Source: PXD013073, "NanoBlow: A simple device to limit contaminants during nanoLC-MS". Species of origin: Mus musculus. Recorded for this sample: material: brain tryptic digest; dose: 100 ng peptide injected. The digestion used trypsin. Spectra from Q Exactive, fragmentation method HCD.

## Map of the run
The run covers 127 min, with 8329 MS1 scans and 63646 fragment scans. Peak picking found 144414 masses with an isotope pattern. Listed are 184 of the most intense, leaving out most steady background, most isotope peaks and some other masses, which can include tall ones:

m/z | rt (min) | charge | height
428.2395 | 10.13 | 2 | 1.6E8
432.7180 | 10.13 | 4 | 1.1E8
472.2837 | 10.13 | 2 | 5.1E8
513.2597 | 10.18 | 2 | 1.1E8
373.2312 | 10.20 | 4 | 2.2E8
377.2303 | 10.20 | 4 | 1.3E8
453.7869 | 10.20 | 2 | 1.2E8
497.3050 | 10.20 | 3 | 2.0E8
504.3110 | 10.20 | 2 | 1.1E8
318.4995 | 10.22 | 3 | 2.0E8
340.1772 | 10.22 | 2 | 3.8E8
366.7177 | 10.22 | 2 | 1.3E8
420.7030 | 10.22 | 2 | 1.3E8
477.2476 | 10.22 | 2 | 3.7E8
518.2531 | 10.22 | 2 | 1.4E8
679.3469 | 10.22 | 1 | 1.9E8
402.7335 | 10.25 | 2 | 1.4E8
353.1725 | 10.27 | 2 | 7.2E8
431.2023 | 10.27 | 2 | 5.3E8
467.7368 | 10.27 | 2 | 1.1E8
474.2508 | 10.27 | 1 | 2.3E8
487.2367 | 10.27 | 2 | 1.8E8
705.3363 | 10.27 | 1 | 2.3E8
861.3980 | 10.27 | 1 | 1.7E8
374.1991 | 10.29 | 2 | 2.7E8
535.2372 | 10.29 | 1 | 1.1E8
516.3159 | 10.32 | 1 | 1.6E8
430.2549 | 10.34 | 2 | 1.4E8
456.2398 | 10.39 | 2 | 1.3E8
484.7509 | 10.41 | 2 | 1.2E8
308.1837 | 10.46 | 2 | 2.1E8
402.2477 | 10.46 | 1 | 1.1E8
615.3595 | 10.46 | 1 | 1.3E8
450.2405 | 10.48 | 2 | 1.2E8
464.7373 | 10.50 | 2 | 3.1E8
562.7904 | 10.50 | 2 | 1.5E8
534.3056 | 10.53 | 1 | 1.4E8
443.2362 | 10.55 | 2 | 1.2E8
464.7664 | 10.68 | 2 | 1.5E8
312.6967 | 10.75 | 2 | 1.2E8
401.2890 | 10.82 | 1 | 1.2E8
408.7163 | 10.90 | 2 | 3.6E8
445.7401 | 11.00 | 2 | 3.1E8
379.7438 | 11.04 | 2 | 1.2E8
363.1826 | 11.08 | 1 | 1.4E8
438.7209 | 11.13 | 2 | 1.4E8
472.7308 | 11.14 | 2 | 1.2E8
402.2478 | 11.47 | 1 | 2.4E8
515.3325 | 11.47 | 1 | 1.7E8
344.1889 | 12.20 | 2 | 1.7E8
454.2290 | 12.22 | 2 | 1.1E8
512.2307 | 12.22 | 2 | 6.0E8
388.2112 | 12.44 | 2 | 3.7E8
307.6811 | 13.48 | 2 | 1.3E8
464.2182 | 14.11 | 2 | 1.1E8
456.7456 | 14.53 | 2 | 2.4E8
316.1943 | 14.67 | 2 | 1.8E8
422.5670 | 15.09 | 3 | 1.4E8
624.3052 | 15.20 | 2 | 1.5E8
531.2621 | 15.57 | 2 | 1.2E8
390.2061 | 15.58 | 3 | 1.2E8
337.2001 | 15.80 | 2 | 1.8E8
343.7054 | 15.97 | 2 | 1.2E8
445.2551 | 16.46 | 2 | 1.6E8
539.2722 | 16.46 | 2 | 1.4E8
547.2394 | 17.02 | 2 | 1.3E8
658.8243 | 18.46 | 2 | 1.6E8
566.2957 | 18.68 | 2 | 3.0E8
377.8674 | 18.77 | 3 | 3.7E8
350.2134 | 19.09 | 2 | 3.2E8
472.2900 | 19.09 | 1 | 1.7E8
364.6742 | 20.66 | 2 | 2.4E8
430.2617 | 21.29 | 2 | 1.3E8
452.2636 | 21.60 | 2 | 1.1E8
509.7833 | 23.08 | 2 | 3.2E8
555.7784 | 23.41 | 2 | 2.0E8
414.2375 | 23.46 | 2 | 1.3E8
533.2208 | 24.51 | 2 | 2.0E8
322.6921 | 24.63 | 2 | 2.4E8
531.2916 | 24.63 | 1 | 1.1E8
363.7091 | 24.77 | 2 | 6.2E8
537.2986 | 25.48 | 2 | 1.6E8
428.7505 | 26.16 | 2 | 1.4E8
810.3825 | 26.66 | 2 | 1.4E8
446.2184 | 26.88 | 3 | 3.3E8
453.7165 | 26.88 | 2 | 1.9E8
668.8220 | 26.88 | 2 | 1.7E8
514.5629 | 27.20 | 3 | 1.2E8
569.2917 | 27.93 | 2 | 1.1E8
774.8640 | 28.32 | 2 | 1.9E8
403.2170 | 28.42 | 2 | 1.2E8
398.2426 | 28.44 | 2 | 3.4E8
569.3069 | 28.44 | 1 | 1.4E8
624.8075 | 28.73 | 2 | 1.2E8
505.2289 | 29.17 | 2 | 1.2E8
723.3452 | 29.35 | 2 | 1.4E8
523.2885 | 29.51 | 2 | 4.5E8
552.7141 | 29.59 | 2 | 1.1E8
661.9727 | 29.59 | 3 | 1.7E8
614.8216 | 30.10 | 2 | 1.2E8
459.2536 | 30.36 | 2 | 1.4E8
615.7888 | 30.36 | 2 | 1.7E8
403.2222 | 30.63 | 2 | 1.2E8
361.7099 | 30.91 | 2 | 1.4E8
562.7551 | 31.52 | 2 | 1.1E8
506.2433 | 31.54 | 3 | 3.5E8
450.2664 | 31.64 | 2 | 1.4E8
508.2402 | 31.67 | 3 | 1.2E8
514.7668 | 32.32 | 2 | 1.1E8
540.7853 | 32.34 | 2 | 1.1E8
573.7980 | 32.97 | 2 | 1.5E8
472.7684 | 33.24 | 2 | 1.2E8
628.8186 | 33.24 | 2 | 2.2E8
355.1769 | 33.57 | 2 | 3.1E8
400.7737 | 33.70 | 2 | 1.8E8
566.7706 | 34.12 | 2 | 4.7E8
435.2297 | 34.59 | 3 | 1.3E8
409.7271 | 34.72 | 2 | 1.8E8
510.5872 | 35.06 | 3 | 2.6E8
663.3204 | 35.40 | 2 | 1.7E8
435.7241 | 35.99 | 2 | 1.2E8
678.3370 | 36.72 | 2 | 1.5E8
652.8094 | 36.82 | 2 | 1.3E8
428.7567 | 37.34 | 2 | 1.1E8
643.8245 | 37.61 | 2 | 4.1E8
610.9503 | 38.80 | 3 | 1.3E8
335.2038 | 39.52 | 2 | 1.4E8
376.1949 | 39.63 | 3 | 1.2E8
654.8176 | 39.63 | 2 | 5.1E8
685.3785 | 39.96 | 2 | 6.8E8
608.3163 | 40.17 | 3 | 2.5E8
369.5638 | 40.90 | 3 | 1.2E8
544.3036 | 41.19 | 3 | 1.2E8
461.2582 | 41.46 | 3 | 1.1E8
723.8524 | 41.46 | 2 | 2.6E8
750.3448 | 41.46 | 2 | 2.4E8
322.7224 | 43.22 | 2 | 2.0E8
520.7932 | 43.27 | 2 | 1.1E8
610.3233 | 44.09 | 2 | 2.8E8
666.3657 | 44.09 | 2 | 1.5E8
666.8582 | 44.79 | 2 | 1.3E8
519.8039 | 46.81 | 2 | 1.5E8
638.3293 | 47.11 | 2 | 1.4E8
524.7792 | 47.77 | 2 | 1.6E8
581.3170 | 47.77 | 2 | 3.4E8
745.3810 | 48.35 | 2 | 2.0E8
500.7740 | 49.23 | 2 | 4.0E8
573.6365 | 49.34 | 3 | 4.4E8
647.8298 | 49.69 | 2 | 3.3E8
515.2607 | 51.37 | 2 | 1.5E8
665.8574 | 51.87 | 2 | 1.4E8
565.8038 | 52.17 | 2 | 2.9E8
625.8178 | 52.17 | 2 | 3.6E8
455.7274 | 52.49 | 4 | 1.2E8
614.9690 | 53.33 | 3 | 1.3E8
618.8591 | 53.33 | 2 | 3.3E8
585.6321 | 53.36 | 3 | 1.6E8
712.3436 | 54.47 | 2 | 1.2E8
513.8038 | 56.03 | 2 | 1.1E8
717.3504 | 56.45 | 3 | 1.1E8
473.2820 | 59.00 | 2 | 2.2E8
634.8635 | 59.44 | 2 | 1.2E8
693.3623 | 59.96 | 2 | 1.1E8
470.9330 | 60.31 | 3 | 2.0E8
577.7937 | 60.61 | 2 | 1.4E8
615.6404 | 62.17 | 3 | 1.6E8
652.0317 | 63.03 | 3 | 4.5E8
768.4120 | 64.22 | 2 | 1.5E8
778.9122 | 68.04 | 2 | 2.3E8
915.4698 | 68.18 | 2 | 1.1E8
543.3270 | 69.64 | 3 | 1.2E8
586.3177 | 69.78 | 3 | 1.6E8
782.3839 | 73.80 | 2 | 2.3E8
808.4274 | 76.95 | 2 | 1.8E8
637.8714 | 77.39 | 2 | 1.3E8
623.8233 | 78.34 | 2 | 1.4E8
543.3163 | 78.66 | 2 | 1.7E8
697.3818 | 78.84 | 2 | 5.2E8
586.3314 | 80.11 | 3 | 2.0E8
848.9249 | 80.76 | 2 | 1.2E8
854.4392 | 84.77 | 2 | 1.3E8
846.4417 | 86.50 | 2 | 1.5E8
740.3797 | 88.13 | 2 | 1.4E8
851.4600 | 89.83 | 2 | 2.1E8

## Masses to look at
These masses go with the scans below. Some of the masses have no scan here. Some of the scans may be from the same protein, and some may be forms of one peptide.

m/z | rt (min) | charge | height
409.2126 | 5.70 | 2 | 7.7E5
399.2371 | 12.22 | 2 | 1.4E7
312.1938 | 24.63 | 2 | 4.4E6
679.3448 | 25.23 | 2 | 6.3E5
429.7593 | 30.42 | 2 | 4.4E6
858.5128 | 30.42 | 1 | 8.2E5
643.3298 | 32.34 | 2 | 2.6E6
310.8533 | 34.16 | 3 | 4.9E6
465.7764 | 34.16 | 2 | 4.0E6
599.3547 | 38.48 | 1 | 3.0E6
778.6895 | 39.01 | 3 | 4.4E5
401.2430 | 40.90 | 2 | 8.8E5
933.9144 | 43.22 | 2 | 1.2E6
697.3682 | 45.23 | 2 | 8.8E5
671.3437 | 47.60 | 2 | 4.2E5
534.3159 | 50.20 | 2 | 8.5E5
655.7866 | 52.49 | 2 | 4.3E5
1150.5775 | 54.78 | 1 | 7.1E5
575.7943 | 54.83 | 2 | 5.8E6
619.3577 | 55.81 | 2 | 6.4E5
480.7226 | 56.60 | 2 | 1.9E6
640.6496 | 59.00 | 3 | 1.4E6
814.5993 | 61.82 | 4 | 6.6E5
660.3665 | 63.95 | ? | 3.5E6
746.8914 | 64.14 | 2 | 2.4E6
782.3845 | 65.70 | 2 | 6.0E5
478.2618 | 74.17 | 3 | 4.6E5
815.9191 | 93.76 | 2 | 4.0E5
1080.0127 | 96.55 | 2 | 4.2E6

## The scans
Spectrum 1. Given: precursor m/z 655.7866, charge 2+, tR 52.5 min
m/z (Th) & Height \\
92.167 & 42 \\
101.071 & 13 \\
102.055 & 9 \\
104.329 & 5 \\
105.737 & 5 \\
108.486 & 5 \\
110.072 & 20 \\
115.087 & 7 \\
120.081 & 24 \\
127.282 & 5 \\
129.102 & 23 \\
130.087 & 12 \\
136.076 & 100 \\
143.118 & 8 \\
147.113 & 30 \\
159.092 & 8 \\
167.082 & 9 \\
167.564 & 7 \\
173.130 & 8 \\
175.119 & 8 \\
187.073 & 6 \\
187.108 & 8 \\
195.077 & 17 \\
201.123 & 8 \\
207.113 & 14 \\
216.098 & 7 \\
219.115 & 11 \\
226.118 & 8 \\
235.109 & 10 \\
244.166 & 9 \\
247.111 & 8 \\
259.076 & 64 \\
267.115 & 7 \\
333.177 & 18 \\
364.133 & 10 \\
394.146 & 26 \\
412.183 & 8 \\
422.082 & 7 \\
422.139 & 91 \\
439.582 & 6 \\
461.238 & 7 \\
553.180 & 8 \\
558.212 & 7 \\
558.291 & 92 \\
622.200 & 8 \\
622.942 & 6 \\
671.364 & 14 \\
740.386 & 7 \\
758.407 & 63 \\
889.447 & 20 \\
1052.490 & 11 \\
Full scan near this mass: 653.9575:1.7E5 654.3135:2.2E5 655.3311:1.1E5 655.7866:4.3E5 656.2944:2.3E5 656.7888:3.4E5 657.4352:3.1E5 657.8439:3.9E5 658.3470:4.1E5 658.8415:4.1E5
Interpreted peaks: 147.113: y1 +K | 333.177: y3 +GE | 461.238: y4 +Q | 558.291: y5 +P | 758.407: y7 +SL | 889.447: y8 +M | 259.076: b2 +[-17.0265]-QM[+15.9949] | 422.139: b3 +Y | 553.180: b4 +M | 129.102: y1-H2O | 130.087: y1-NH3 | 195.077: b2-CH4SO | 622.200: b5-H2O | 394.146: a3 | 173.130: int(SL-CO) | 187.073: int(GE) | 201.123: int(SL) | 226.118: int(PQ) | 412.183: int(PQGE) | 101.071: imm. Q | 102.055: imm. E | 136.076: imm. Y
Hits:
#1 [-17.0265]-QM[+15.9949]YMSLPQGEK (confidence 90%)
Protein: Glutamine synthetase (Glul, P15105)

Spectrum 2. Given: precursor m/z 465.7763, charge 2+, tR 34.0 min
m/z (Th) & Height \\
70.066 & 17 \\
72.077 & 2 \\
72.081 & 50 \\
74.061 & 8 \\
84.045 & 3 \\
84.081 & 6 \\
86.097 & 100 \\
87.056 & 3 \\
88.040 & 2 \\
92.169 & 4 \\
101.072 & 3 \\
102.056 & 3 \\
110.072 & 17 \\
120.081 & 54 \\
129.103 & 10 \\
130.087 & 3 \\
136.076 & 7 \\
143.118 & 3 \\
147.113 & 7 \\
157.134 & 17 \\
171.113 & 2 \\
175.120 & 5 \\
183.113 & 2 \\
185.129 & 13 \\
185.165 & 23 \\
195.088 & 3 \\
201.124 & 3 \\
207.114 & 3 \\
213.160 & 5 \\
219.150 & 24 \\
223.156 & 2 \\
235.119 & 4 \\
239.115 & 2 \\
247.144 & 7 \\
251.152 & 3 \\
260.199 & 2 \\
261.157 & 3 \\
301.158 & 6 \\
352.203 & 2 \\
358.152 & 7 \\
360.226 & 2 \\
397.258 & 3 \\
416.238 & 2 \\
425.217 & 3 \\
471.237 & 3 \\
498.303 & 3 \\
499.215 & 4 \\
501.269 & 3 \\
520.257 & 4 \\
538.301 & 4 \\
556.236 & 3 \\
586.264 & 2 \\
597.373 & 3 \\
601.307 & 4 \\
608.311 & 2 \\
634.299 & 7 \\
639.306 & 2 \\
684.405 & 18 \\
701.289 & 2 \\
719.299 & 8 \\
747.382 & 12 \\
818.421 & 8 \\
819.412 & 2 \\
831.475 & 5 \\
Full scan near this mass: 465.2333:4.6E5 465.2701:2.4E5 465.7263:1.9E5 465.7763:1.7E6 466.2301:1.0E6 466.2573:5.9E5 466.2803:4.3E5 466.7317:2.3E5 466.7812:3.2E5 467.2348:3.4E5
Interpreted peaks: 147.113: y1 +K | 260.199: y2 +I | 397.258: y3 +H | 498.303: y4 +T | 597.373: y5 +V | 684.405: y6 +S | 831.475: y7 +F | 416.238: y7++ | 247.144: b2 +VF | 129.103: y1-H2O | 130.087: y1-NH3 | 219.150: a2 | 183.113: int(VT-H2O) | 201.124: int(VT) | 223.156: int(HI-CO) | 239.115: int(TH) | 251.152: int(HI) | 425.217: int(SVTH) | 72.081: imm. V | 74.061: imm. T | 84.081: imm. K-NH3 | 86.097: imm. L/I | 110.072: imm. H | 120.081: imm. F
Hits:
#1 VFSVTHIK (confidence 99%)
Protein: Synaptic vesicle glycoprotein 2A (Sv2a, Q9JIS5)

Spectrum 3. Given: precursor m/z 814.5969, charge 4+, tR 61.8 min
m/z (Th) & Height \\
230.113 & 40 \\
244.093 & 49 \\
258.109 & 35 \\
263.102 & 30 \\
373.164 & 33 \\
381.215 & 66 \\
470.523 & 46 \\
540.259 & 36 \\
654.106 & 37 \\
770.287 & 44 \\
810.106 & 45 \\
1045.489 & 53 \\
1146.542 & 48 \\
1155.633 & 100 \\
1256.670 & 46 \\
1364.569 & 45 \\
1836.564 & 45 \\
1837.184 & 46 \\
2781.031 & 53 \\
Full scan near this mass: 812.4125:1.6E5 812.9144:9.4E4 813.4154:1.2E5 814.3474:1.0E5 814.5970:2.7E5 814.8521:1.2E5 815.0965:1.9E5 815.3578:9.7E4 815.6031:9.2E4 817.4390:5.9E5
Interpreted peaks: nothing assigned
Hits: not identified

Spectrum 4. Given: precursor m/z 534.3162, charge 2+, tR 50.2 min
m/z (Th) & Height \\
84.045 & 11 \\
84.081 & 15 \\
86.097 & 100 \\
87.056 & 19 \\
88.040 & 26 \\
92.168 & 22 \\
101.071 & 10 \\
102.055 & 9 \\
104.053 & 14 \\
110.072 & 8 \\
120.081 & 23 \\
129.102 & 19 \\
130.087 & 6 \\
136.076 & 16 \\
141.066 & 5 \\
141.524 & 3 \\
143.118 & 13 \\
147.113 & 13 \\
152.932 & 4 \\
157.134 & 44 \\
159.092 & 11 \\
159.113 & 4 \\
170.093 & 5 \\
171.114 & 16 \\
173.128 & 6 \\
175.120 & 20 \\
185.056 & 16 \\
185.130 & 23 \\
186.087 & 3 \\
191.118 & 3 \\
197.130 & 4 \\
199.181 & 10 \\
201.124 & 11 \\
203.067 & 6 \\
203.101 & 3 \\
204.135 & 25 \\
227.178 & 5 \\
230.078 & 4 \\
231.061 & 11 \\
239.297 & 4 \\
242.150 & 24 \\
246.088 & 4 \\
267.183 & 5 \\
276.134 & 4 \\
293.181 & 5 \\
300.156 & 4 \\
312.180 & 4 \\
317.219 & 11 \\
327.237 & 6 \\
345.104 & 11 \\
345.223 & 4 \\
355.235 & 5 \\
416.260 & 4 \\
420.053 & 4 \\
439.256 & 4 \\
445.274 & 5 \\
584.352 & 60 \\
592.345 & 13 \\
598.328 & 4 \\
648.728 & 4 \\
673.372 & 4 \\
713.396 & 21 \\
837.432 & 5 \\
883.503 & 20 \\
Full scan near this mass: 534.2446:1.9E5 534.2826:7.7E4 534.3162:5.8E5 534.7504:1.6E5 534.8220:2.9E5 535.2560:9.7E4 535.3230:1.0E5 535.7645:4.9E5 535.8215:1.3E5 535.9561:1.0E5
Interpreted peaks: 175.120: y1 +R | 345.223: y3 +VA | 416.260: y4 +A | 584.352: y6 +PA | 713.396: y7 +E | 883.503: y9 +GL | 185.130: b2 +AL | 242.150: b3 +G | 355.235: b4 +L | 157.134: a2 | 327.237: a4 | 143.118: int(LG-CO) | 171.114: int(LG) | 300.156: int(GLE) | 84.045: imm. E-H2O | 86.097: imm. L/I | 102.055: imm. E
Hits:
#1 ALGLEPAAVAR (confidence 99%)
Protein: Immunity-related GTPase family Q protein (Irgq, Q8VIM9)

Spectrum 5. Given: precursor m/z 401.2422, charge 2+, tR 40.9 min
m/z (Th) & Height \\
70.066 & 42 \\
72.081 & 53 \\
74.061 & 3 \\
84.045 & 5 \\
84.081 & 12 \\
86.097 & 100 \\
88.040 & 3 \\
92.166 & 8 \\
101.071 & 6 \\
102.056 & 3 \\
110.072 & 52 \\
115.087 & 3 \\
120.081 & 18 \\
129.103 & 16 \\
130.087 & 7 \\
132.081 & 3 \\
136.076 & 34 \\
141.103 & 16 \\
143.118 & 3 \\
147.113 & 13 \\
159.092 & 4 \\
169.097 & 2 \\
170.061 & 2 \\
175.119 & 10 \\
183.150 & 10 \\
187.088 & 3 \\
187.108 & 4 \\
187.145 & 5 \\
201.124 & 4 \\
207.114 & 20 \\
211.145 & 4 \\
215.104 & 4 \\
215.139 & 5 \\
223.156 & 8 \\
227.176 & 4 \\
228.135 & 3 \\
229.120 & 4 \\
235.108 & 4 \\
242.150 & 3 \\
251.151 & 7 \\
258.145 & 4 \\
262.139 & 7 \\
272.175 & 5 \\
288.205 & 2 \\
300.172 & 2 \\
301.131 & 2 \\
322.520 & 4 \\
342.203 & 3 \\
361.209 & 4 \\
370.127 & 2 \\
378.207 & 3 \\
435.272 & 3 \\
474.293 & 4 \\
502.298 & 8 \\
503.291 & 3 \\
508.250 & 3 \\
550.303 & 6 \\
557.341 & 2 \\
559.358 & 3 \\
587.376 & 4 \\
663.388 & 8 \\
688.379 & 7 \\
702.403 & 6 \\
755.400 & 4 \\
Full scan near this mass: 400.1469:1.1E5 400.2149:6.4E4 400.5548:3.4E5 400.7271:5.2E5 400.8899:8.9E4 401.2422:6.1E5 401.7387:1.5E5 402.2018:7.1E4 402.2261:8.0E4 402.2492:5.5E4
Interpreted peaks: 147.113: y1 +K | 262.139: y2 +D | 361.209: y3 +V | 474.293: y4 +L | 587.376: y5 +I | 702.403: y6 +D | 215.104: b2 +VD | 129.103: y1-H2O | 130.087: y1-NH3 | 187.108: a2 | 342.203: int(DIL) | 72.081: imm. V | 84.081: imm. K-NH3 | 86.097: imm. L/I | 88.040: imm. D
Hits:
#1 VDILVDK (confidence 99%)
Protein: Erythrocyte membrane protein band 4.1 like 1 (Epb41l1, E9PV14)

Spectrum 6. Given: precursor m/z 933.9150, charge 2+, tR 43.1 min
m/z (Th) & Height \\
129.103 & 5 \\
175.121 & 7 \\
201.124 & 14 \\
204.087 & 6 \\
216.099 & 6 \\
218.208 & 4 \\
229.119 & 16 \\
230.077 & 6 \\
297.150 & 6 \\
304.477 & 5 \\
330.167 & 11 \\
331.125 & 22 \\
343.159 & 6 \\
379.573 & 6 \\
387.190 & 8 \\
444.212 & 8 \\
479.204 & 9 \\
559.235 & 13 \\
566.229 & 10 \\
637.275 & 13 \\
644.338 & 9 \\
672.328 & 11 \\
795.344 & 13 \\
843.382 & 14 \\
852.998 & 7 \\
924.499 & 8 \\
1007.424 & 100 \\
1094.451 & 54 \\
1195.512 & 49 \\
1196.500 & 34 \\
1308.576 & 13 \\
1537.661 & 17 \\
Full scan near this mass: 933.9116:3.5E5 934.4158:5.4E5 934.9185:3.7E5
Interpreted peaks: 175.121: y1 +R | 479.204: y4 +SC[+57.0215]G | 566.229: y5 +S | 637.275: y6 +A | 795.344: y8 +AS | 1007.424: y10 +PD | 1094.451: y11 +S | 1195.512: y12 +T | 1308.576: y13 +L | 1537.661: y16 +GGD | 229.119: b2 +DL | 330.167: b3 +T | 387.190: b4 +G | 444.212: b5 +G | 559.235: b6 +D | 672.328: b7 +L | 201.124: a2 | 216.099: int(TGG) | 230.077: int(GGD) | 331.125: int(TGGD)
Hits:
#1 DLTGGDLTSPDASASSC[+57.0215]GR (confidence 99%)
Protein: Neurabin-1 (Ppp1r9a, H3BJD6)

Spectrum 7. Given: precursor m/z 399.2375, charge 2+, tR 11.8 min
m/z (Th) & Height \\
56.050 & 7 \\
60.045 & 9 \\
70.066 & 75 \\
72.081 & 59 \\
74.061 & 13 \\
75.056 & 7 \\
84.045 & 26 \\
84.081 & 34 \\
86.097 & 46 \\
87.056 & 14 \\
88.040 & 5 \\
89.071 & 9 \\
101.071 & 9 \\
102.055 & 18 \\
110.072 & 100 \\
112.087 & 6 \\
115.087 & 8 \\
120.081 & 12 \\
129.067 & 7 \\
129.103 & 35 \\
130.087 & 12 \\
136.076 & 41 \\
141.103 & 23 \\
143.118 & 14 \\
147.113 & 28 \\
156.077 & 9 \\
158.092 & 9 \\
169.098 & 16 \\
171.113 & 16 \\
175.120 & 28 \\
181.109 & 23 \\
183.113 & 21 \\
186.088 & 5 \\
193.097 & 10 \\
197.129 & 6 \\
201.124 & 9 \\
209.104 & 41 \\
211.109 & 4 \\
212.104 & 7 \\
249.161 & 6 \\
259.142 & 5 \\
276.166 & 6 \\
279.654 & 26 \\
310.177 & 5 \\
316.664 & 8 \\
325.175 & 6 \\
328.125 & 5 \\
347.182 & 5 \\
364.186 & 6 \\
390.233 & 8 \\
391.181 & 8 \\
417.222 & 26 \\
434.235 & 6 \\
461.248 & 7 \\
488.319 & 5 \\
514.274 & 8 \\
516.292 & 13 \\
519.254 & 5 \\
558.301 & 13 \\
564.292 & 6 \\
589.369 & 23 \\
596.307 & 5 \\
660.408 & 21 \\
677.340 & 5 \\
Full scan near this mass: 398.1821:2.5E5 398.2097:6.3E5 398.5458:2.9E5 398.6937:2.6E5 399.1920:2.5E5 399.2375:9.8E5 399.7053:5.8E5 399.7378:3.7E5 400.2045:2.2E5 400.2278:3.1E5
Interpreted peaks: 175.120: y1 +R | 276.166: y2 +T | 488.319: y4 +IV | 589.369: y5 +T | 660.408: y6 +A | 209.104: b2 +HA | 158.092: y1-NH3 | 259.142: y2-NH3 | 181.109: a2 | 390.233: p-H2O++ | 72.081: imm. V | 74.061: imm. T | 86.097: imm. L/I | 110.072: imm. H | 112.087: imm. R-NH3
Hits:
#1 HATIVTR (confidence 99%)
Protein: Rap guanine nucleotide exchange factor 4 (Rapgef4, Q9EQZ6)

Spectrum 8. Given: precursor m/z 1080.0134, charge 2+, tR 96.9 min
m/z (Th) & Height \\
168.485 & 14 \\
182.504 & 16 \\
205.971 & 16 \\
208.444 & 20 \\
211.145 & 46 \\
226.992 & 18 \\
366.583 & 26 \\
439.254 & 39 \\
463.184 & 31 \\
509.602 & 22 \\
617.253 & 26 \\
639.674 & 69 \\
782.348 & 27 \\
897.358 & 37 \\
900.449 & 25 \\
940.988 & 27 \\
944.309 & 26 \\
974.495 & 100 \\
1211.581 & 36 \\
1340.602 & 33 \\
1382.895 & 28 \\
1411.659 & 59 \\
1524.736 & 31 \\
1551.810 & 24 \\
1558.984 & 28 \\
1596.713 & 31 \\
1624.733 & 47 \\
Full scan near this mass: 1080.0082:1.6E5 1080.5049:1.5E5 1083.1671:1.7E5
Interpreted peaks: 1624.733: y15 | 1411.659: b13
Hits:
#1 TRLYDSVSSTDGEDSLERK picked at isotope +1 (confidence 50%)
#2 TAFDEAIAELDTLNEESYK (confidence 20%)
#3 something else (confidence 30%)
The fragments do not clearly separate these candidates.
Protein: Neurabin-1 (Ppp1r9a, H3BJD6), if the peptide is right

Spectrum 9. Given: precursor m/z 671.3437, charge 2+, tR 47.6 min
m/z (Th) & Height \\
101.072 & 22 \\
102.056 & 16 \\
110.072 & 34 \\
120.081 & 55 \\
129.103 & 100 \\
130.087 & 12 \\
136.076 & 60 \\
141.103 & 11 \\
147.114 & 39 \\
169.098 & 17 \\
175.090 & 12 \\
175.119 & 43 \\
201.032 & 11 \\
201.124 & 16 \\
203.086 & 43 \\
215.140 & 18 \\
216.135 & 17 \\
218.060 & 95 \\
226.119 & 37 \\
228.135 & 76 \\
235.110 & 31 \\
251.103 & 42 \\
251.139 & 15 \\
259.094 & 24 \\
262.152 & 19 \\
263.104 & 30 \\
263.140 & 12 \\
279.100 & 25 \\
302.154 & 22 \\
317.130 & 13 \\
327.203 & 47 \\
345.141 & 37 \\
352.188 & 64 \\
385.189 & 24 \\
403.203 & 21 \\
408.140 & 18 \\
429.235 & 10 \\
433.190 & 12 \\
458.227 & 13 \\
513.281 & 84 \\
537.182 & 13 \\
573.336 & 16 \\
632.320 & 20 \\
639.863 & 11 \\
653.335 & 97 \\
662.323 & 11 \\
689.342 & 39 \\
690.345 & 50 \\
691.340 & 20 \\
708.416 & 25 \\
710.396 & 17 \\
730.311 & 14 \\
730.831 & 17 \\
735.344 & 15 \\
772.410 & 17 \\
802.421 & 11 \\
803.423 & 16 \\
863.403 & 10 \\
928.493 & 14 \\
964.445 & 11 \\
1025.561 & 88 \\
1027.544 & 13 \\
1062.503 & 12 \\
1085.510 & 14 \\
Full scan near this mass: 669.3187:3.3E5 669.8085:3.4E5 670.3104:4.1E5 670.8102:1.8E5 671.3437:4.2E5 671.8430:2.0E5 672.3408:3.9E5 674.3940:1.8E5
Interpreted peaks: 175.119: y1 +R | 573.336: y5 | 710.396: y6 +H | 429.235: y7++ +F | 1025.561: y9 +PA | 513.281: y9++ | 218.060: b2 +GC[+57.0215] | 317.130: b3 +V | 102.056: imm. E | 110.072: imm. H | 120.081: imm. F
Hits:
#1 GC[+57.0215]VPAFHGIVER (confidence 99%)
Protein: Inositol-trisphosphate 3-kinase A (Itpka, Q8R071)
Likely co-fragmented peptide: DYEEIGPSIC[+57.0215]R (2+, m/z 669.80): 279.100: b2 | 408.140: b3 | 537.182: b4 | 632.320: y5 | 689.342: y6 | 802.421: y7

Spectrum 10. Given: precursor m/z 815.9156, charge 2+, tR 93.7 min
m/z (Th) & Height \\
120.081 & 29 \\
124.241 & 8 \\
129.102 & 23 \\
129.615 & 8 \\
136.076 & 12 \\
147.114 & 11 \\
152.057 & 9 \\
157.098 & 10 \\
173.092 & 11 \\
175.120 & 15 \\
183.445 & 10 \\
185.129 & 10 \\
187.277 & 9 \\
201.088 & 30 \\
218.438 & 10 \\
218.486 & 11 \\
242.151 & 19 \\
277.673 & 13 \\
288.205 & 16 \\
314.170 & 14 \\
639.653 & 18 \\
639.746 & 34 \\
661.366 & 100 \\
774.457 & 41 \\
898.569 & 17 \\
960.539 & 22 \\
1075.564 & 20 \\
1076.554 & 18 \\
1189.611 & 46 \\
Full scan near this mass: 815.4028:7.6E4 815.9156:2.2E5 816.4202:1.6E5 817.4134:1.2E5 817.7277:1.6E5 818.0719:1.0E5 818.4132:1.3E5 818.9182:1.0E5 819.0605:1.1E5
Interpreted peaks: 175.120: y1 +R | 288.205: y2 +L | 661.366: y5 +PFE | 774.457: y6 +L | 960.539: y7 +W | 1075.564: y8 +D | 1189.611: y9 +N | 201.088: b2 +EA | 314.170: b3 +L | 173.092: a2 | 185.129: int(AL) | 242.151: int(LQ) | 120.081: imm. F
Hits:
#1 EALQNDWLPFELR (confidence 99%)
Protein: UBX domain-containing protein 6 (Ubxn6, Q99PL6)

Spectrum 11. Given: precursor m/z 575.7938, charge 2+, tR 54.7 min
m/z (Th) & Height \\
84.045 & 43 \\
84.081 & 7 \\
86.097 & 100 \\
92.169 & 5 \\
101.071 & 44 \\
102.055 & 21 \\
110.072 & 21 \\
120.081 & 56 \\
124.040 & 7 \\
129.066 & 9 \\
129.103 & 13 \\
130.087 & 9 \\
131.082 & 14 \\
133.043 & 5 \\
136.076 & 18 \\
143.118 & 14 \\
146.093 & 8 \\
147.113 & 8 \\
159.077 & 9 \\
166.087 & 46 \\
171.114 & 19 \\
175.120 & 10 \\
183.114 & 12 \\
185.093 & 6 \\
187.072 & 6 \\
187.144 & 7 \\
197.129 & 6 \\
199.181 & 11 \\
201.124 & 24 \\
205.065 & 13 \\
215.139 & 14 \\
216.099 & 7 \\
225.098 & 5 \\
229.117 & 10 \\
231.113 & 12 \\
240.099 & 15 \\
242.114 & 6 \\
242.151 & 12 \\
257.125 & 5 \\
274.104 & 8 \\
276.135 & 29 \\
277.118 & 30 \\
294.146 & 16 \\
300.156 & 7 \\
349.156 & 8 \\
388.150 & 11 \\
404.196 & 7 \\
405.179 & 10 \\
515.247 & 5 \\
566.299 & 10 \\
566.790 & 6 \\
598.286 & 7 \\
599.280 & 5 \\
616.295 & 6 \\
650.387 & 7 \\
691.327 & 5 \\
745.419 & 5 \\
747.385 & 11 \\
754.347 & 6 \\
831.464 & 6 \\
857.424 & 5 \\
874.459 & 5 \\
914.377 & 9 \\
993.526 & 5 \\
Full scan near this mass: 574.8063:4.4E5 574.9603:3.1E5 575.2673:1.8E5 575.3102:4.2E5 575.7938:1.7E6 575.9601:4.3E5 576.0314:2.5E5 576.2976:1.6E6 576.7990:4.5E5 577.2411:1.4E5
Interpreted peaks: 166.087: y1 +F | 294.146: y2 +Q | 171.114: b2 +LG | 300.156: b3 +E | 515.247: b5 +SQ | 616.295: b6 +T | 276.135: y2-H2O | 277.118: y2-NH3 | 404.196: y3-H2O | 405.179: y3-NH3 | 598.286: b6-H2O | 143.118: a2 | 566.790: p-H2O++ | 274.104: int(GES) | 84.045: imm. E-H2O | 86.097: imm. L/I | 101.071: imm. Q | 102.055: imm. E | 120.081: imm. F
Hits:
#1 LGESQTLQQF (confidence 99%)
Protein: Spectrin alpha chain, non-erythrocytic 1 (Sptan1, P16546)

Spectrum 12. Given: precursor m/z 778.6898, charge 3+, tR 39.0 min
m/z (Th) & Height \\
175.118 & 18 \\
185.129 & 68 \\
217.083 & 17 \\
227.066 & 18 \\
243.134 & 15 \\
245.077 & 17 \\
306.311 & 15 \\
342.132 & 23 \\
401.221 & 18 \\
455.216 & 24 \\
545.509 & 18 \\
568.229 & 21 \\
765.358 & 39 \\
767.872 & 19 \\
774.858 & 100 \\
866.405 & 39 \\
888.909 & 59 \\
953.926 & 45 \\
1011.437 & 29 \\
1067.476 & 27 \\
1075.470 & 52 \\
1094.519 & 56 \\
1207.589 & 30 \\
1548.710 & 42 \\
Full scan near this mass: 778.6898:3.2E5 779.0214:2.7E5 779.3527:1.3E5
Interpreted peaks: 765.358: y6 | 866.405: y7 +T | 1094.519: y9 +EV | 1207.589: y10 +I | 1548.710: y13 +PDE | 774.858: y13++ | 888.909: y16++ +GGN | 1075.470: y19++ +EDE | 185.129: b2 +AI | 217.083: int(SE) | 227.066: int(ED-H2O) | 243.134: int(IE) | 245.077: int(ED) | 342.132: int(PDE) | 455.216: int(PDEI)
Hits:
#1 AIEDEGGNPDEIEVTSEC[+57.0215]NKK (confidence 90%)
Protein: Scaffold attachment factor B1 (Safb, D3YXK2)

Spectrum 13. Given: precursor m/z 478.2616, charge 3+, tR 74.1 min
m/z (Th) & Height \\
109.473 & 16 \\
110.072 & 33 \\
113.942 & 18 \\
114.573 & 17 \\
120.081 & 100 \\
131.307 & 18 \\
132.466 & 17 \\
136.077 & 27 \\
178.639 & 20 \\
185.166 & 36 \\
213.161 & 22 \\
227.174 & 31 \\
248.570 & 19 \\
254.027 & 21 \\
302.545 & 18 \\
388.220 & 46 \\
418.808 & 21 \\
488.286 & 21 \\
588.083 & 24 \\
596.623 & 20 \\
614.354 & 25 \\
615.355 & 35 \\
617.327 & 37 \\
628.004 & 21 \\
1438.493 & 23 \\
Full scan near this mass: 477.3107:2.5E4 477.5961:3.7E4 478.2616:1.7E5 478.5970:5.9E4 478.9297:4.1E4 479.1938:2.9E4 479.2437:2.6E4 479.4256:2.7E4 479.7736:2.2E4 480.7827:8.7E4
Interpreted peaks: 488.286: y4 | 617.327: y5 +E | 227.174: b2 +IL | 120.081: imm. F
Hits:
#1 ILFAPGSEEAIER picked at isotope +1 (confidence 80%)
#2 something else (confidence 20%)
Protein: Kinesin-like protein KIF1A (Kif1a, P33173), if the peptide is right

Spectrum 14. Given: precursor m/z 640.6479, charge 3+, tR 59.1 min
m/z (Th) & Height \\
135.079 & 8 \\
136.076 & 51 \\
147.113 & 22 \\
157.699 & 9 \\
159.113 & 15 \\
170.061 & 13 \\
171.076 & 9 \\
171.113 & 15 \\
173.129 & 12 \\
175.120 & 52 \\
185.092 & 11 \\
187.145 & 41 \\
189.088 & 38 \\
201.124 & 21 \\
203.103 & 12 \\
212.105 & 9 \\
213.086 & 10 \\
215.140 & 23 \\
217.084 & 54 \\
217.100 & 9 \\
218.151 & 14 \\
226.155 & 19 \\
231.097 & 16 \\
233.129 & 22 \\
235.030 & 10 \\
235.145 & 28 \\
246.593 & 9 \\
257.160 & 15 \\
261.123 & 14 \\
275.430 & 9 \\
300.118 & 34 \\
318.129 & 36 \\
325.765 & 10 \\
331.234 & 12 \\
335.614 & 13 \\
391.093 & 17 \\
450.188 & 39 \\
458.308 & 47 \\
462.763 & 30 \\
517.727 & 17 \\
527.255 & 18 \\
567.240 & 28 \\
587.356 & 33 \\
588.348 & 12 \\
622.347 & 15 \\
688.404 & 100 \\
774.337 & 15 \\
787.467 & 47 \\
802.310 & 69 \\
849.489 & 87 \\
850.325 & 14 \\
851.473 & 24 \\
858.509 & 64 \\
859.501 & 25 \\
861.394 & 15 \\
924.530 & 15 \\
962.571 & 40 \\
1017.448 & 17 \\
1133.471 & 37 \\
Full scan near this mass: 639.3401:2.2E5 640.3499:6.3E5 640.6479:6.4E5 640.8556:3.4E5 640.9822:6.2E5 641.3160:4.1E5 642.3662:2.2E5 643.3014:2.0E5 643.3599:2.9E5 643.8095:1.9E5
Interpreted peaks: 175.120: y1 +R | 458.308: y4 +AIV | 587.356: y5 +E | 688.404: y6 +T | 787.467: y7 +V | 858.509: y8 +A | 527.255: b5 | 802.310: b7 +C[+57.0215]D | 450.188: b8++ +P | 1133.471: b10 +YA | 567.240: b10++ | 257.160: y2-NH3 | 391.093: int(N[+0.9840]C[+57.0215]D) | 136.076: imm. Y
Hits:
#1 RPSAN[+0.9840]C[+57.0215]DPYAVTEAIVR (confidence 90%)
Protein: Glutamine synthetase (Glul, P15105)

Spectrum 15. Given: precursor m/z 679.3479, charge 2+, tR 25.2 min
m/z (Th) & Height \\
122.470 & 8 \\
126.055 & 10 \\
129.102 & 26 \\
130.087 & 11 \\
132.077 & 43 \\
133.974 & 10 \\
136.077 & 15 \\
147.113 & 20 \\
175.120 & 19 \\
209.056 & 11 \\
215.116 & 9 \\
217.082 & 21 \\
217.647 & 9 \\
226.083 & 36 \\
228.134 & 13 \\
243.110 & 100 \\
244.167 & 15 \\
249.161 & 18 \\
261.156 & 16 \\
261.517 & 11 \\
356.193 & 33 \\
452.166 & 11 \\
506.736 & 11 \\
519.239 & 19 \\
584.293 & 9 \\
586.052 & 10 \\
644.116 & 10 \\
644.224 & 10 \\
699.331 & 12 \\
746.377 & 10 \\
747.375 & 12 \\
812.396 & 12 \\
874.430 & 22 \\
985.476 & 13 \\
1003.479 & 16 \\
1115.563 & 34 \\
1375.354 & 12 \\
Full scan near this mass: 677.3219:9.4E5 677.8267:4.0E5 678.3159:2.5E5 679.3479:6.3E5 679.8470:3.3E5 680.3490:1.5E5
Interpreted peaks: 147.113: y1 +K | 261.156: y2 +N | 519.239: y4 +EE | 746.377: y6 +NI | 874.430: y7 +Q | 1115.563: y9 +LQ | 243.110: b2 +NQ | 356.193: b3 +L | 129.102: y1-H2O | 130.087: y1-NH3 | 226.083: b2-NH3 | 215.116: a2 | 228.134: int(NI)
Hits:
#1 NQLQQNIEENK (confidence 99%)
Protein: Neurabin-1 (Ppp1r9a, H3BJD6)

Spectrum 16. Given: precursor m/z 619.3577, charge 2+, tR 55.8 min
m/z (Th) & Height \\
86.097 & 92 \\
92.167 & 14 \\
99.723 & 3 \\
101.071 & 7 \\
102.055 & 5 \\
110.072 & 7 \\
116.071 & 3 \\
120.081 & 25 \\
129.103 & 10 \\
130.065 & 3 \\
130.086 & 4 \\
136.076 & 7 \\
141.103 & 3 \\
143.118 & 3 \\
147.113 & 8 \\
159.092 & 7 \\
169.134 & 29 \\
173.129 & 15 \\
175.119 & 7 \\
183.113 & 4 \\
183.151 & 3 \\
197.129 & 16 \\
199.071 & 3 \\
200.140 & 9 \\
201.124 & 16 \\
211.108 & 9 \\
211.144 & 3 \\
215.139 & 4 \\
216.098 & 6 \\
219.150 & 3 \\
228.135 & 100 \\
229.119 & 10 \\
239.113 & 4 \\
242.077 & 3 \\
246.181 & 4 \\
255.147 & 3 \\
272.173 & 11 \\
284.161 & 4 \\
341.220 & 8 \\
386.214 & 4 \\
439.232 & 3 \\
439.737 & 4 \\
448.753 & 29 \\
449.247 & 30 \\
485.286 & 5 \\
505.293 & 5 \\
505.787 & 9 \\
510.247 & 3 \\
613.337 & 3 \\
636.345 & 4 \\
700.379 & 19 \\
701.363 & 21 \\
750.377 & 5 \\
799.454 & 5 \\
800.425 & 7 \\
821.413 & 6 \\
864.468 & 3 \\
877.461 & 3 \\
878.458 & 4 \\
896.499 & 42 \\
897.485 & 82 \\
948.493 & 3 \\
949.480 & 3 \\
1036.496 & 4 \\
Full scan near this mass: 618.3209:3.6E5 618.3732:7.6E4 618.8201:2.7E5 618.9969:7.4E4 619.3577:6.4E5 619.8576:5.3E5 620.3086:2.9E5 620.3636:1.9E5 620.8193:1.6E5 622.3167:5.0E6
Interpreted peaks: 175.119: y1 +R | 272.173: y2 +P | 386.214: y3 +N | 485.286: y4 +V | 613.337: y5 +Q | 700.379: y6 +S | 799.454: y7 +V | 896.499: y8 +P | 448.753: y8++ | 505.293: y9++ +I | 228.135: b2 +LN | 341.220: b3 +I | 255.147: y2-NH3 | 211.108: b2-NH3 | 200.140: a2 | 169.134: int(PV-CO) | 183.151: int(IP-CO) | 197.129: int(PV) | 211.144: int(IP) | 216.098: int(SQ) | 284.161: int(PVS) | 439.232: int(QVNP) | 86.097: imm. L/I | 101.071: imm. Q
Hits:
#1 LNIPVSQVNPR picked at isotope +1 (confidence 90%)
Protein: Sodium/potassium-transporting ATPase subunit alpha-3 (Atp1a3, Q6PIC6) (or a close relative)

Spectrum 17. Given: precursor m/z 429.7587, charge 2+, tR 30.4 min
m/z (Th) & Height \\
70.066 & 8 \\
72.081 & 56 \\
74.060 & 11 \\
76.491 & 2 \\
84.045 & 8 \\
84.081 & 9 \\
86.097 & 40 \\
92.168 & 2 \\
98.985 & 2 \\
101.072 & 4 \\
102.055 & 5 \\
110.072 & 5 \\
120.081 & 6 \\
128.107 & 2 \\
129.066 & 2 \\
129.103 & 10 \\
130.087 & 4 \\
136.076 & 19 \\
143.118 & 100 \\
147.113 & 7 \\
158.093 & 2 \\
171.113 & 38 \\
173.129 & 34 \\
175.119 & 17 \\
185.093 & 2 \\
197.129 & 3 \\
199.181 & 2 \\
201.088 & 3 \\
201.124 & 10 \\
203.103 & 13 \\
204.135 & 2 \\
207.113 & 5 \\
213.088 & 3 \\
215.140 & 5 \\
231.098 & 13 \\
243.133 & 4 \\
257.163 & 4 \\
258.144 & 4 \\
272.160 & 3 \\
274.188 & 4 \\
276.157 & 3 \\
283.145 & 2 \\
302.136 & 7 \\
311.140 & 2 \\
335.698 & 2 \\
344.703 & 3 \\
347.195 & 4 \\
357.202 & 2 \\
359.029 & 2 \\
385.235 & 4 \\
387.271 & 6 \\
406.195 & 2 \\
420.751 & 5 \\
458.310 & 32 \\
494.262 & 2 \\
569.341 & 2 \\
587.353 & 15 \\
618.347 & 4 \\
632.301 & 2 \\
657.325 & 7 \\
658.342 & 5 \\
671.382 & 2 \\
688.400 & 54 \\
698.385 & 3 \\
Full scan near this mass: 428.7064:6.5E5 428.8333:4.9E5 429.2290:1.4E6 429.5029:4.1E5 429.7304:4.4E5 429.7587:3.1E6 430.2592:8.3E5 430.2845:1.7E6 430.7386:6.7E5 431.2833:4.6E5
Compared with scan 14, the neutral mass is about 1061.42 Da lighter. Recurring here: scan 14's y1, y4, y5 and y6.
Interpreted peaks: 175.119: y1 +R | 274.188: y2 +V | 387.271: y3 +I | 458.310: y4 +A | 587.353: y5 +E | 688.400: y6 +T | 344.703: y6++ | 171.113: b2 +AV | 272.160: b3 +T | 158.093: y1-NH3 | 257.163: y2-NH3 | 569.341: y5-H2O | 335.698: y6-H2O++ | 385.235: y7-H2O++ | 143.118: a2 | 420.751: p-H2O++ | 173.129: int(VT-CO) | 201.088: int(EA) | 201.124: int(VT) | 203.103: int(TE-CO) | 213.088: int(TE-H2O) | 231.098: int(TE) | 302.136: int(TEA) | 72.081: imm. V | 74.060: imm. T | 84.045: imm. E-H2O | 86.097: imm. L/I | 102.055: imm. E
Hits:
#1 AVTEAIVR (confidence 99%)
Protein: Glutamine synthetase (Glul, P15105)

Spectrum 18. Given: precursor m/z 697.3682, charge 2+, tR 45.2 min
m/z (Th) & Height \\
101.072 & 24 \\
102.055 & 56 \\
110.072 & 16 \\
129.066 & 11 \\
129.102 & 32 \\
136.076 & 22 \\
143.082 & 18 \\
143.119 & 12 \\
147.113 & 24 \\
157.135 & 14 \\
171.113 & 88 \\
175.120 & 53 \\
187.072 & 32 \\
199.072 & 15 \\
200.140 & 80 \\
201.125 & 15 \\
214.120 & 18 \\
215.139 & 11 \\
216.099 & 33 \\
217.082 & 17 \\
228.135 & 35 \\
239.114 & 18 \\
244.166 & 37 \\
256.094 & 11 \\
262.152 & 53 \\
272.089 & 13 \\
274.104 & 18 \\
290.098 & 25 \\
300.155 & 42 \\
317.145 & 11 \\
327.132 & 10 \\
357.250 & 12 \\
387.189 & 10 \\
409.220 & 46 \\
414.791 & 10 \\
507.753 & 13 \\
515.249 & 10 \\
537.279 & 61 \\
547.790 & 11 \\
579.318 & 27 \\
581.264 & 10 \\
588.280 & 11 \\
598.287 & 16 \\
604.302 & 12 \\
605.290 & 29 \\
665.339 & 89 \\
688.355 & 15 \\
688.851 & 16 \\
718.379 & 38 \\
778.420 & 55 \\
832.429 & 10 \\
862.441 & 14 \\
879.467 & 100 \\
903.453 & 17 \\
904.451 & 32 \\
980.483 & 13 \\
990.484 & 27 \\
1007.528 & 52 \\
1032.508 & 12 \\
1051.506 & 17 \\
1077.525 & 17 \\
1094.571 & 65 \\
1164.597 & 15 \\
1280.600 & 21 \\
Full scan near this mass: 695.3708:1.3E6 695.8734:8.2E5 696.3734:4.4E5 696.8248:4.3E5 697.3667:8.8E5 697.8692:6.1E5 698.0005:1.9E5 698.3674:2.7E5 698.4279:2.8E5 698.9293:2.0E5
Compared with scan 11, the neutral mass is about 243.15 Da heavier. Shared peaks include scan 11's b2, b3 and b5.
Interpreted peaks: 175.120: y1 +R | 262.152: y2 +S | 409.220: y3 +F | 537.279: y4 +Q | 665.339: y5 +Q | 778.420: y6 +L | 879.467: y7 +T | 1007.528: y8 +Q | 1094.571: y9 +S | 547.790: y9++ | 171.113: b2 +LG | 300.155: b3 +E | 387.189: b4 +S | 515.249: b5 +Q | 862.441: y7-NH3 | 1077.525: y9-NH3 | 598.287: b6-H2O | 143.119: a2 | 688.355: p-H2O++ | 688.851: p-NH3++ | 187.072: int(GE) | 199.072: int(ES-H2O) | 215.139: int(TL) | 216.099: int(SQ) | 217.082: int(ES) | 256.094: int(GES-H2O) | 274.104: int(GES) | 317.145: int(SQT) | 101.072: imm. Q | 102.055: imm. E
Hits:
#1 LGESQTLQQFSR (confidence 90%)
Protein: Spectrin alpha chain, non-erythrocytic 1 (Sptan1, P16546)

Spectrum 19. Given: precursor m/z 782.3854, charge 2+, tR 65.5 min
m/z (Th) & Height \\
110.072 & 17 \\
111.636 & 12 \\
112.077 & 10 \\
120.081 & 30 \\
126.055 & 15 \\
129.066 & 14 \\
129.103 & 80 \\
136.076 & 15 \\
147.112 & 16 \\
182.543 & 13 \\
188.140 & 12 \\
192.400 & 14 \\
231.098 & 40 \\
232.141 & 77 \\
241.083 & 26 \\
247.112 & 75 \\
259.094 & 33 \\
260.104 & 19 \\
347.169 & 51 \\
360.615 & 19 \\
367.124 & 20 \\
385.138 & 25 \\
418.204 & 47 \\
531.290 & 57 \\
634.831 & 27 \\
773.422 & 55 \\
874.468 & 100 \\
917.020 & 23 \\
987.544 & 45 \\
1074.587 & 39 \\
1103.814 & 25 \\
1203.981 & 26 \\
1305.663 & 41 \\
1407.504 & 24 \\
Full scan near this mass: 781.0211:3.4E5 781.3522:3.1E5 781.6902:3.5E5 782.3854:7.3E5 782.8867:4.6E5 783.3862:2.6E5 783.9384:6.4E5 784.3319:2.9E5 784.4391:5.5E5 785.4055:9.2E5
Interpreted peaks: 232.141: y2 +GR | 347.169: y3 +D | 418.204: y4 +A | 531.290: y5 +L | 773.422: y7 +EI | 874.468: y8 +T | 987.544: y9 +L | 1074.587: y10 +S | 1305.663: y13 +SGS | 259.094: b2 +EE | 241.083: b2-H2O | 385.138: b4-H2O | 231.098: a2
Hits:
#1 EESGSSLTEILADGR (confidence 99%)
Protein: Erythrocyte membrane protein band 4.1 like 1 (Epb41l1, E9PV14)

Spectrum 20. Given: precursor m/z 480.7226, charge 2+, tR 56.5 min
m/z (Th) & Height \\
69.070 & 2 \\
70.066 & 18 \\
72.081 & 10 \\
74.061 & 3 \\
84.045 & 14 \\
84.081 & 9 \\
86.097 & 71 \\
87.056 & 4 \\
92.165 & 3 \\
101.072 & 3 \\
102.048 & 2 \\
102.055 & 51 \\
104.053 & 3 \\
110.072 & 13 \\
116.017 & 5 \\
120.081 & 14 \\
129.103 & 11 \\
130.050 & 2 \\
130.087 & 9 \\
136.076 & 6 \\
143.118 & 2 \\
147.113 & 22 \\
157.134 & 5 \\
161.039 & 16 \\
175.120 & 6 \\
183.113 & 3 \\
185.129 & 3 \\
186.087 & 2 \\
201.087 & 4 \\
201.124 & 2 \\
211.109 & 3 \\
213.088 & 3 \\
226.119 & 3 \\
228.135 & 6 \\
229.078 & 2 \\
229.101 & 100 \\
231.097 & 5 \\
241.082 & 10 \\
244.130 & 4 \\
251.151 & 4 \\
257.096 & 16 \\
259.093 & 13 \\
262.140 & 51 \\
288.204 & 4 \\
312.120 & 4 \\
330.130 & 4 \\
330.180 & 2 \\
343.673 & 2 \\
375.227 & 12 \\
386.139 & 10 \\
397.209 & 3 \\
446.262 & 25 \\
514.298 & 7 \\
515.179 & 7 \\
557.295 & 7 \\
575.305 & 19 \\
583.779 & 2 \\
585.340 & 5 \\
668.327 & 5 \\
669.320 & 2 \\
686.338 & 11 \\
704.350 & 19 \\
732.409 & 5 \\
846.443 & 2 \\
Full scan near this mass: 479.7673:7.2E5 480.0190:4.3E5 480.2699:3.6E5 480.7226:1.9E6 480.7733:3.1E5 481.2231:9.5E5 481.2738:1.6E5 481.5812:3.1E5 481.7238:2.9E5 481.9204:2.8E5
Interpreted peaks: 147.113: y1 +K | 262.140: y2 +D | 375.227: y3 +I | 446.262: y4 +A | 575.305: y5 +E | 704.350: y6 +E | 257.096: b2 +C[+39.9949]I | 386.139: b3 +E | 515.179: b4 +E | 129.103: y1-H2O | 130.087: y1-NH3 | 244.130: y2-H2O | 557.295: y5-H2O | 686.338: y6-H2O | 343.673: y6-H2O++ | 116.017: a1 | 229.101: a2 | 157.134: int(AI-CO) | 185.129: int(AI) | 201.087: int(EA) | 231.097: int(EE-CO) | 241.082: int(EE-H2O) | 259.093: int(EE) | 312.120: int(EEA-H2O) | 330.130: int(EEA) | 84.045: imm. E-H2O | 84.081: imm. K-NH3 | 86.097: imm. L/I | 102.055: imm. E
Hits:
#1 C[+39.9949]IEEAIDK (confidence 75%)
#2 something else (confidence 25%)
Protein: Glutamine synthetase (Glul, P15105), if the peptide is right

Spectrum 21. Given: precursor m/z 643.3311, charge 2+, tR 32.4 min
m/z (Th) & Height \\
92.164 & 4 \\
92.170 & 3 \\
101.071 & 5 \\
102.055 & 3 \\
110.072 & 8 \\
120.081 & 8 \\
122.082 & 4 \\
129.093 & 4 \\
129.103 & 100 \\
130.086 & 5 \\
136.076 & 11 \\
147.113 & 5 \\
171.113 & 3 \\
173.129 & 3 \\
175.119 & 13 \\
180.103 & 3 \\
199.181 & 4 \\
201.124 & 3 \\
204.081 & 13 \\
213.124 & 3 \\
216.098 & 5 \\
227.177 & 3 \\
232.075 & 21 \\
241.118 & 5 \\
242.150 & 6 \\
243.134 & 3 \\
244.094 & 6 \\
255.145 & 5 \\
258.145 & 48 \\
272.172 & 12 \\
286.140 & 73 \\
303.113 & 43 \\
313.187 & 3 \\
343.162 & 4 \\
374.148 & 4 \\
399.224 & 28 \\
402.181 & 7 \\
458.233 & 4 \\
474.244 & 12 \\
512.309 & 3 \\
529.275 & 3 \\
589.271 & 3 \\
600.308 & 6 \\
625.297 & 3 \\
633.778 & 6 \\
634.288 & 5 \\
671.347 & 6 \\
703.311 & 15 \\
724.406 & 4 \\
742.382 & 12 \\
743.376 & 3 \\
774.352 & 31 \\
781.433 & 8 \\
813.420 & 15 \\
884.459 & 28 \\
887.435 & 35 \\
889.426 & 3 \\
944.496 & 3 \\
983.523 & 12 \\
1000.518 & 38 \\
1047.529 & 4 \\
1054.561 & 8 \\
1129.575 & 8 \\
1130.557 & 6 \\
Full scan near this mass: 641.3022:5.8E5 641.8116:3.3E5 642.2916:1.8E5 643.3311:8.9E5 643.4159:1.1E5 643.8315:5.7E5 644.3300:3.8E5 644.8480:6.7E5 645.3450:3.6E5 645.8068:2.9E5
Interpreted peaks: 175.119: y1 +R | 272.172: y2 +P | 458.233: y4 +GE | 529.275: y5 +A | 600.308: y6 +A | 671.347: y7 +A | 742.382: y8 +A | 813.420: y9 +A | 884.459: y10 +A | 983.523: y11 +V | 1054.561: y12 +A | 232.075: b2 +C[+57.0215]A | 303.113: b3 +A | 402.181: b4 +V | 255.145: y2-NH3 | 204.081: a2 | 242.150: int(AAV) | 313.187: int(AAVA) | 102.055: imm. E
Hits:
#1 C[+57.0215]AAVAAAAAAGEPR (confidence 90%)
Protein: Inositol-trisphosphate 3-kinase A (Itpka, Q8R071)

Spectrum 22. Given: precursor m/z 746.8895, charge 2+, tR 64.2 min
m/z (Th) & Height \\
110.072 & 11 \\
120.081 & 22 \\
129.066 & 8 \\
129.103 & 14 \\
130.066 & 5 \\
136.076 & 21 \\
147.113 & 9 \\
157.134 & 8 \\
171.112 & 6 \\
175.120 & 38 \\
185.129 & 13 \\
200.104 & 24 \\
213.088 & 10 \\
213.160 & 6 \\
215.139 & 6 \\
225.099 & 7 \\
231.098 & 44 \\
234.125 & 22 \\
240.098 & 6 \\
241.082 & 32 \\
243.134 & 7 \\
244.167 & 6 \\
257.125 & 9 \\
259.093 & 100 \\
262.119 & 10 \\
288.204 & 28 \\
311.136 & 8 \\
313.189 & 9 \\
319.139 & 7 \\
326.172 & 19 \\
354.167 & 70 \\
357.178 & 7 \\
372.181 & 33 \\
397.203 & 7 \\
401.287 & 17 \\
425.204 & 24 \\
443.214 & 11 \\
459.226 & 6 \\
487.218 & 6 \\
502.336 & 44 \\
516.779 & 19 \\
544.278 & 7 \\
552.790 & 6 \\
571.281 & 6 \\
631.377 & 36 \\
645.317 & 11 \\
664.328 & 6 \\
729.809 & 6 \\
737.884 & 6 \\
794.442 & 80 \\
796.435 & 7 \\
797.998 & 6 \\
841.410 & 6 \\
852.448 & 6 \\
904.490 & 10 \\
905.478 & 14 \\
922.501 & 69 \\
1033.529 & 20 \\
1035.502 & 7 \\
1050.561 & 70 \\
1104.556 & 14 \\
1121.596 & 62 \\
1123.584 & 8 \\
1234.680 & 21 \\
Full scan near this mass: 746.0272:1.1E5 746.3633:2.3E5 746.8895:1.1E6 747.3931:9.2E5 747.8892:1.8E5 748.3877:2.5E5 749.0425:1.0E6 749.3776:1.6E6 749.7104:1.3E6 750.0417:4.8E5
Interpreted peaks: 175.120: y1 +R | 288.204: y2 +L | 401.287: y3 +I | 502.336: y4 +T | 631.377: y5 +E | 794.442: y6 +Y | 922.501: y7 +Q | 1050.561: y8 +Q | 1121.596: y9 +A | 1234.680: y10 +L | 259.093: b2 +EE | 372.181: b3 +L | 443.214: b4 +A | 904.490: y7-H2O | 905.478: y7-NH3 | 1033.529: y8-NH3 | 516.779: y8-H2O++ | 552.790: y9-NH3++ | 241.082: b2-H2O | 354.167: b3-H2O | 425.204: b4-H2O | 231.098: a2 | 737.884: p-H2O++ | 157.134: int(LA-CO) | 185.129: int(LA) | 200.104: int(AQ) | 215.139: int(TI) | 243.134: int(EL) | 257.125: int(QQ) | 313.189: int(LAQ) | 136.076: imm. Y
Hits:
#1 EELAQQYETILR (confidence 99%)
Protein: Synaptic vesicle glycoprotein 2A (Sv2a, Q9JIS5)

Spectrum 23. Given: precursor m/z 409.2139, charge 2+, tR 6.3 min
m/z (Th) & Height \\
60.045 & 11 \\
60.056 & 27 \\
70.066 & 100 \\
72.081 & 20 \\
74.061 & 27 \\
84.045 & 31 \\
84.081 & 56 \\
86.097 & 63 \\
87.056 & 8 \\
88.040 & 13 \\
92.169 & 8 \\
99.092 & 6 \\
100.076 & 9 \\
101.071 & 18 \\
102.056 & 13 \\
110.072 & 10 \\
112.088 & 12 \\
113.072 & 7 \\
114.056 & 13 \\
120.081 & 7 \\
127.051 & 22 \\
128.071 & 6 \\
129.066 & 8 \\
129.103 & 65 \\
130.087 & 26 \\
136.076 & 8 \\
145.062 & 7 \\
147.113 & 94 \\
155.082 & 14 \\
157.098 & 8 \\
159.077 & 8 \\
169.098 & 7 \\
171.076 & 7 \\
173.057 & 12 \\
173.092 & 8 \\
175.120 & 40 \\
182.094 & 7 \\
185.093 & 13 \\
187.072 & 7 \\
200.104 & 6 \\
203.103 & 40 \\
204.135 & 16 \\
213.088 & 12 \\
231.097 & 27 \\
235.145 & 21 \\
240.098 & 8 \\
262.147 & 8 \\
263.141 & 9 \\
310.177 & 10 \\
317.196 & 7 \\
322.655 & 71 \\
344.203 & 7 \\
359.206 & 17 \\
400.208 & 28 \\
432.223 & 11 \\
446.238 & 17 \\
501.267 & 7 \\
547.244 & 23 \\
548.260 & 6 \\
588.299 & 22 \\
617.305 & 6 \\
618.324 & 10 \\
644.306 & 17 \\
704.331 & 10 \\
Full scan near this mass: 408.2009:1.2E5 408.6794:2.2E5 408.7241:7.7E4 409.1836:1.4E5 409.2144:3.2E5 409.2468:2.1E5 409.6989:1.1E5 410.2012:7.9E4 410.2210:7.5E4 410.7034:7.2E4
Interpreted peaks: 175.120: y1 +R | 359.206: y3 +PS | 446.238: y4 +S | 618.324: y6 +AT | 200.104: b2 +QA | 182.094: b2-H2O | 101.071: a1 | 400.208: p-H2O++ | 60.045: imm. S | 70.066: imm. P | 74.061: imm. T | 84.045: imm. Q-NH3 | 112.088: imm. R-NH3
Hits:
#1 QAATSPSR (confidence 95%)
Protein: Immunoglobulin superfamily member 8 (Igsf8, Q8R366)

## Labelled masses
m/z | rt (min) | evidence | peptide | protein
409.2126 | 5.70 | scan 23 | QAATSPSR | Igsf8
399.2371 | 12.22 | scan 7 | HATIVTR | Rapgef4
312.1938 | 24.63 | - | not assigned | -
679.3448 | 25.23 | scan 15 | NQLQQNIEENK | Ppp1r9a
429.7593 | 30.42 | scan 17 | AVTEAIVR | Glul
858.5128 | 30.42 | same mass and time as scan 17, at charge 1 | AVTEAIVR | Glul
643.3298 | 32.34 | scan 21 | C[+57.0215]AAVAAAAAAGEPR | Itpka
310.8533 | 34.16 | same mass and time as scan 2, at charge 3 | VFSVTHIK | Sv2a
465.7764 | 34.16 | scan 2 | VFSVTHIK | Sv2a
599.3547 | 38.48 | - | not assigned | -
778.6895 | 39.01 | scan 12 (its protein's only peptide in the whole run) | AIEDEGGNPDEIEVTSEC[+57.0215]NKK | Safb (rests on one peptide)
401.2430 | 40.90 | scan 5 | VDILVDK | Epb41l1
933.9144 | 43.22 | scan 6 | DLTGGDLTSPDASASSC[+57.0215]GR | Ppp1r9a
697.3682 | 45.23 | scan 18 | LGESQTLQQFSR | Sptan1
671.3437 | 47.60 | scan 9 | GC[+57.0215]VPAFHGIVER | Itpka
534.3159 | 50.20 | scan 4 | ALGLEPAAVAR | Irgq
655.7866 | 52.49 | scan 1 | [-17.0265]-QM[+15.9949]YMSLPQGEK | Glul
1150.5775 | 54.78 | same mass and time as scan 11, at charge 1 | LGESQTLQQF | Sptan1
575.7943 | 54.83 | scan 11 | LGESQTLQQF | Sptan1
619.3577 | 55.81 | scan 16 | LNIPVSQVNPR picked at isotope +1 | Atp1a3 (or a close relative)
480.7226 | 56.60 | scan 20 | C[+39.9949]IEEAIDK (uncertain) | Glul, if the peptide is right
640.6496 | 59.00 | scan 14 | RPSAN[+0.9840]C[+57.0215]DPYAVTEAIVR | Glul
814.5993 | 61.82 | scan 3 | not assigned | -
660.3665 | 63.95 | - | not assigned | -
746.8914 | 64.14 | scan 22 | EELAQQYETILR | Sv2a
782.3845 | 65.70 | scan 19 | EESGSSLTEILADGR | Epb41l1
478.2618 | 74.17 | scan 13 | ILFAPGSEEAIER picked at isotope +1 (uncertain) | Kif1a, if the peptide is right
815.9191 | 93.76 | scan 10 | EALQNDWLPFELR | Ubxn6
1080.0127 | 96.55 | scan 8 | TRLYDSVSSTDGEDSLERK picked at isotope +1 (only a guess) | Ppp1r9a, if the peptide is right

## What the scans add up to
- Scans 1, 14 and 17: 3 peptides of Glutamine synthetase (Glul, P15105). These scans cover residues 15-25 and 341-357 of its 373 residues. Scan 20 may belong here too.
- Scans 2 and 22: 2 peptides of Synaptic vesicle glycoprotein 2A (Sv2a, Q9JIS5). These scans cover residues 146-157 and 391-398 of its 742 residues.
- Scans 5 and 19: 2 peptides of Erythrocyte membrane protein band 4.1 like 1 (Epb41l1, E9PV14). These scans cover residues 584-598 and 602-608 of its 1556 residues.
- Scans 6 and 15: 2 peptides of Neurabin-1 (Ppp1r9a, H3BJD6). These scans cover residues 364-382 and 717-727 of its 1292 residues. Scan 8 may belong here too.
- Scans 9 and 21: 2 peptides of Inositol-trisphosphate 3-kinase A (Itpka, Q8R071). These scans cover residues 42-55 and 227-238 of its 459 residues.
- Scans 11 and 18: 2 peptides of Spectrin alpha chain, non-erythrocytic 1 (Sptan1, P16546). These scans cover residues 1547-1558 of its 2472 residues.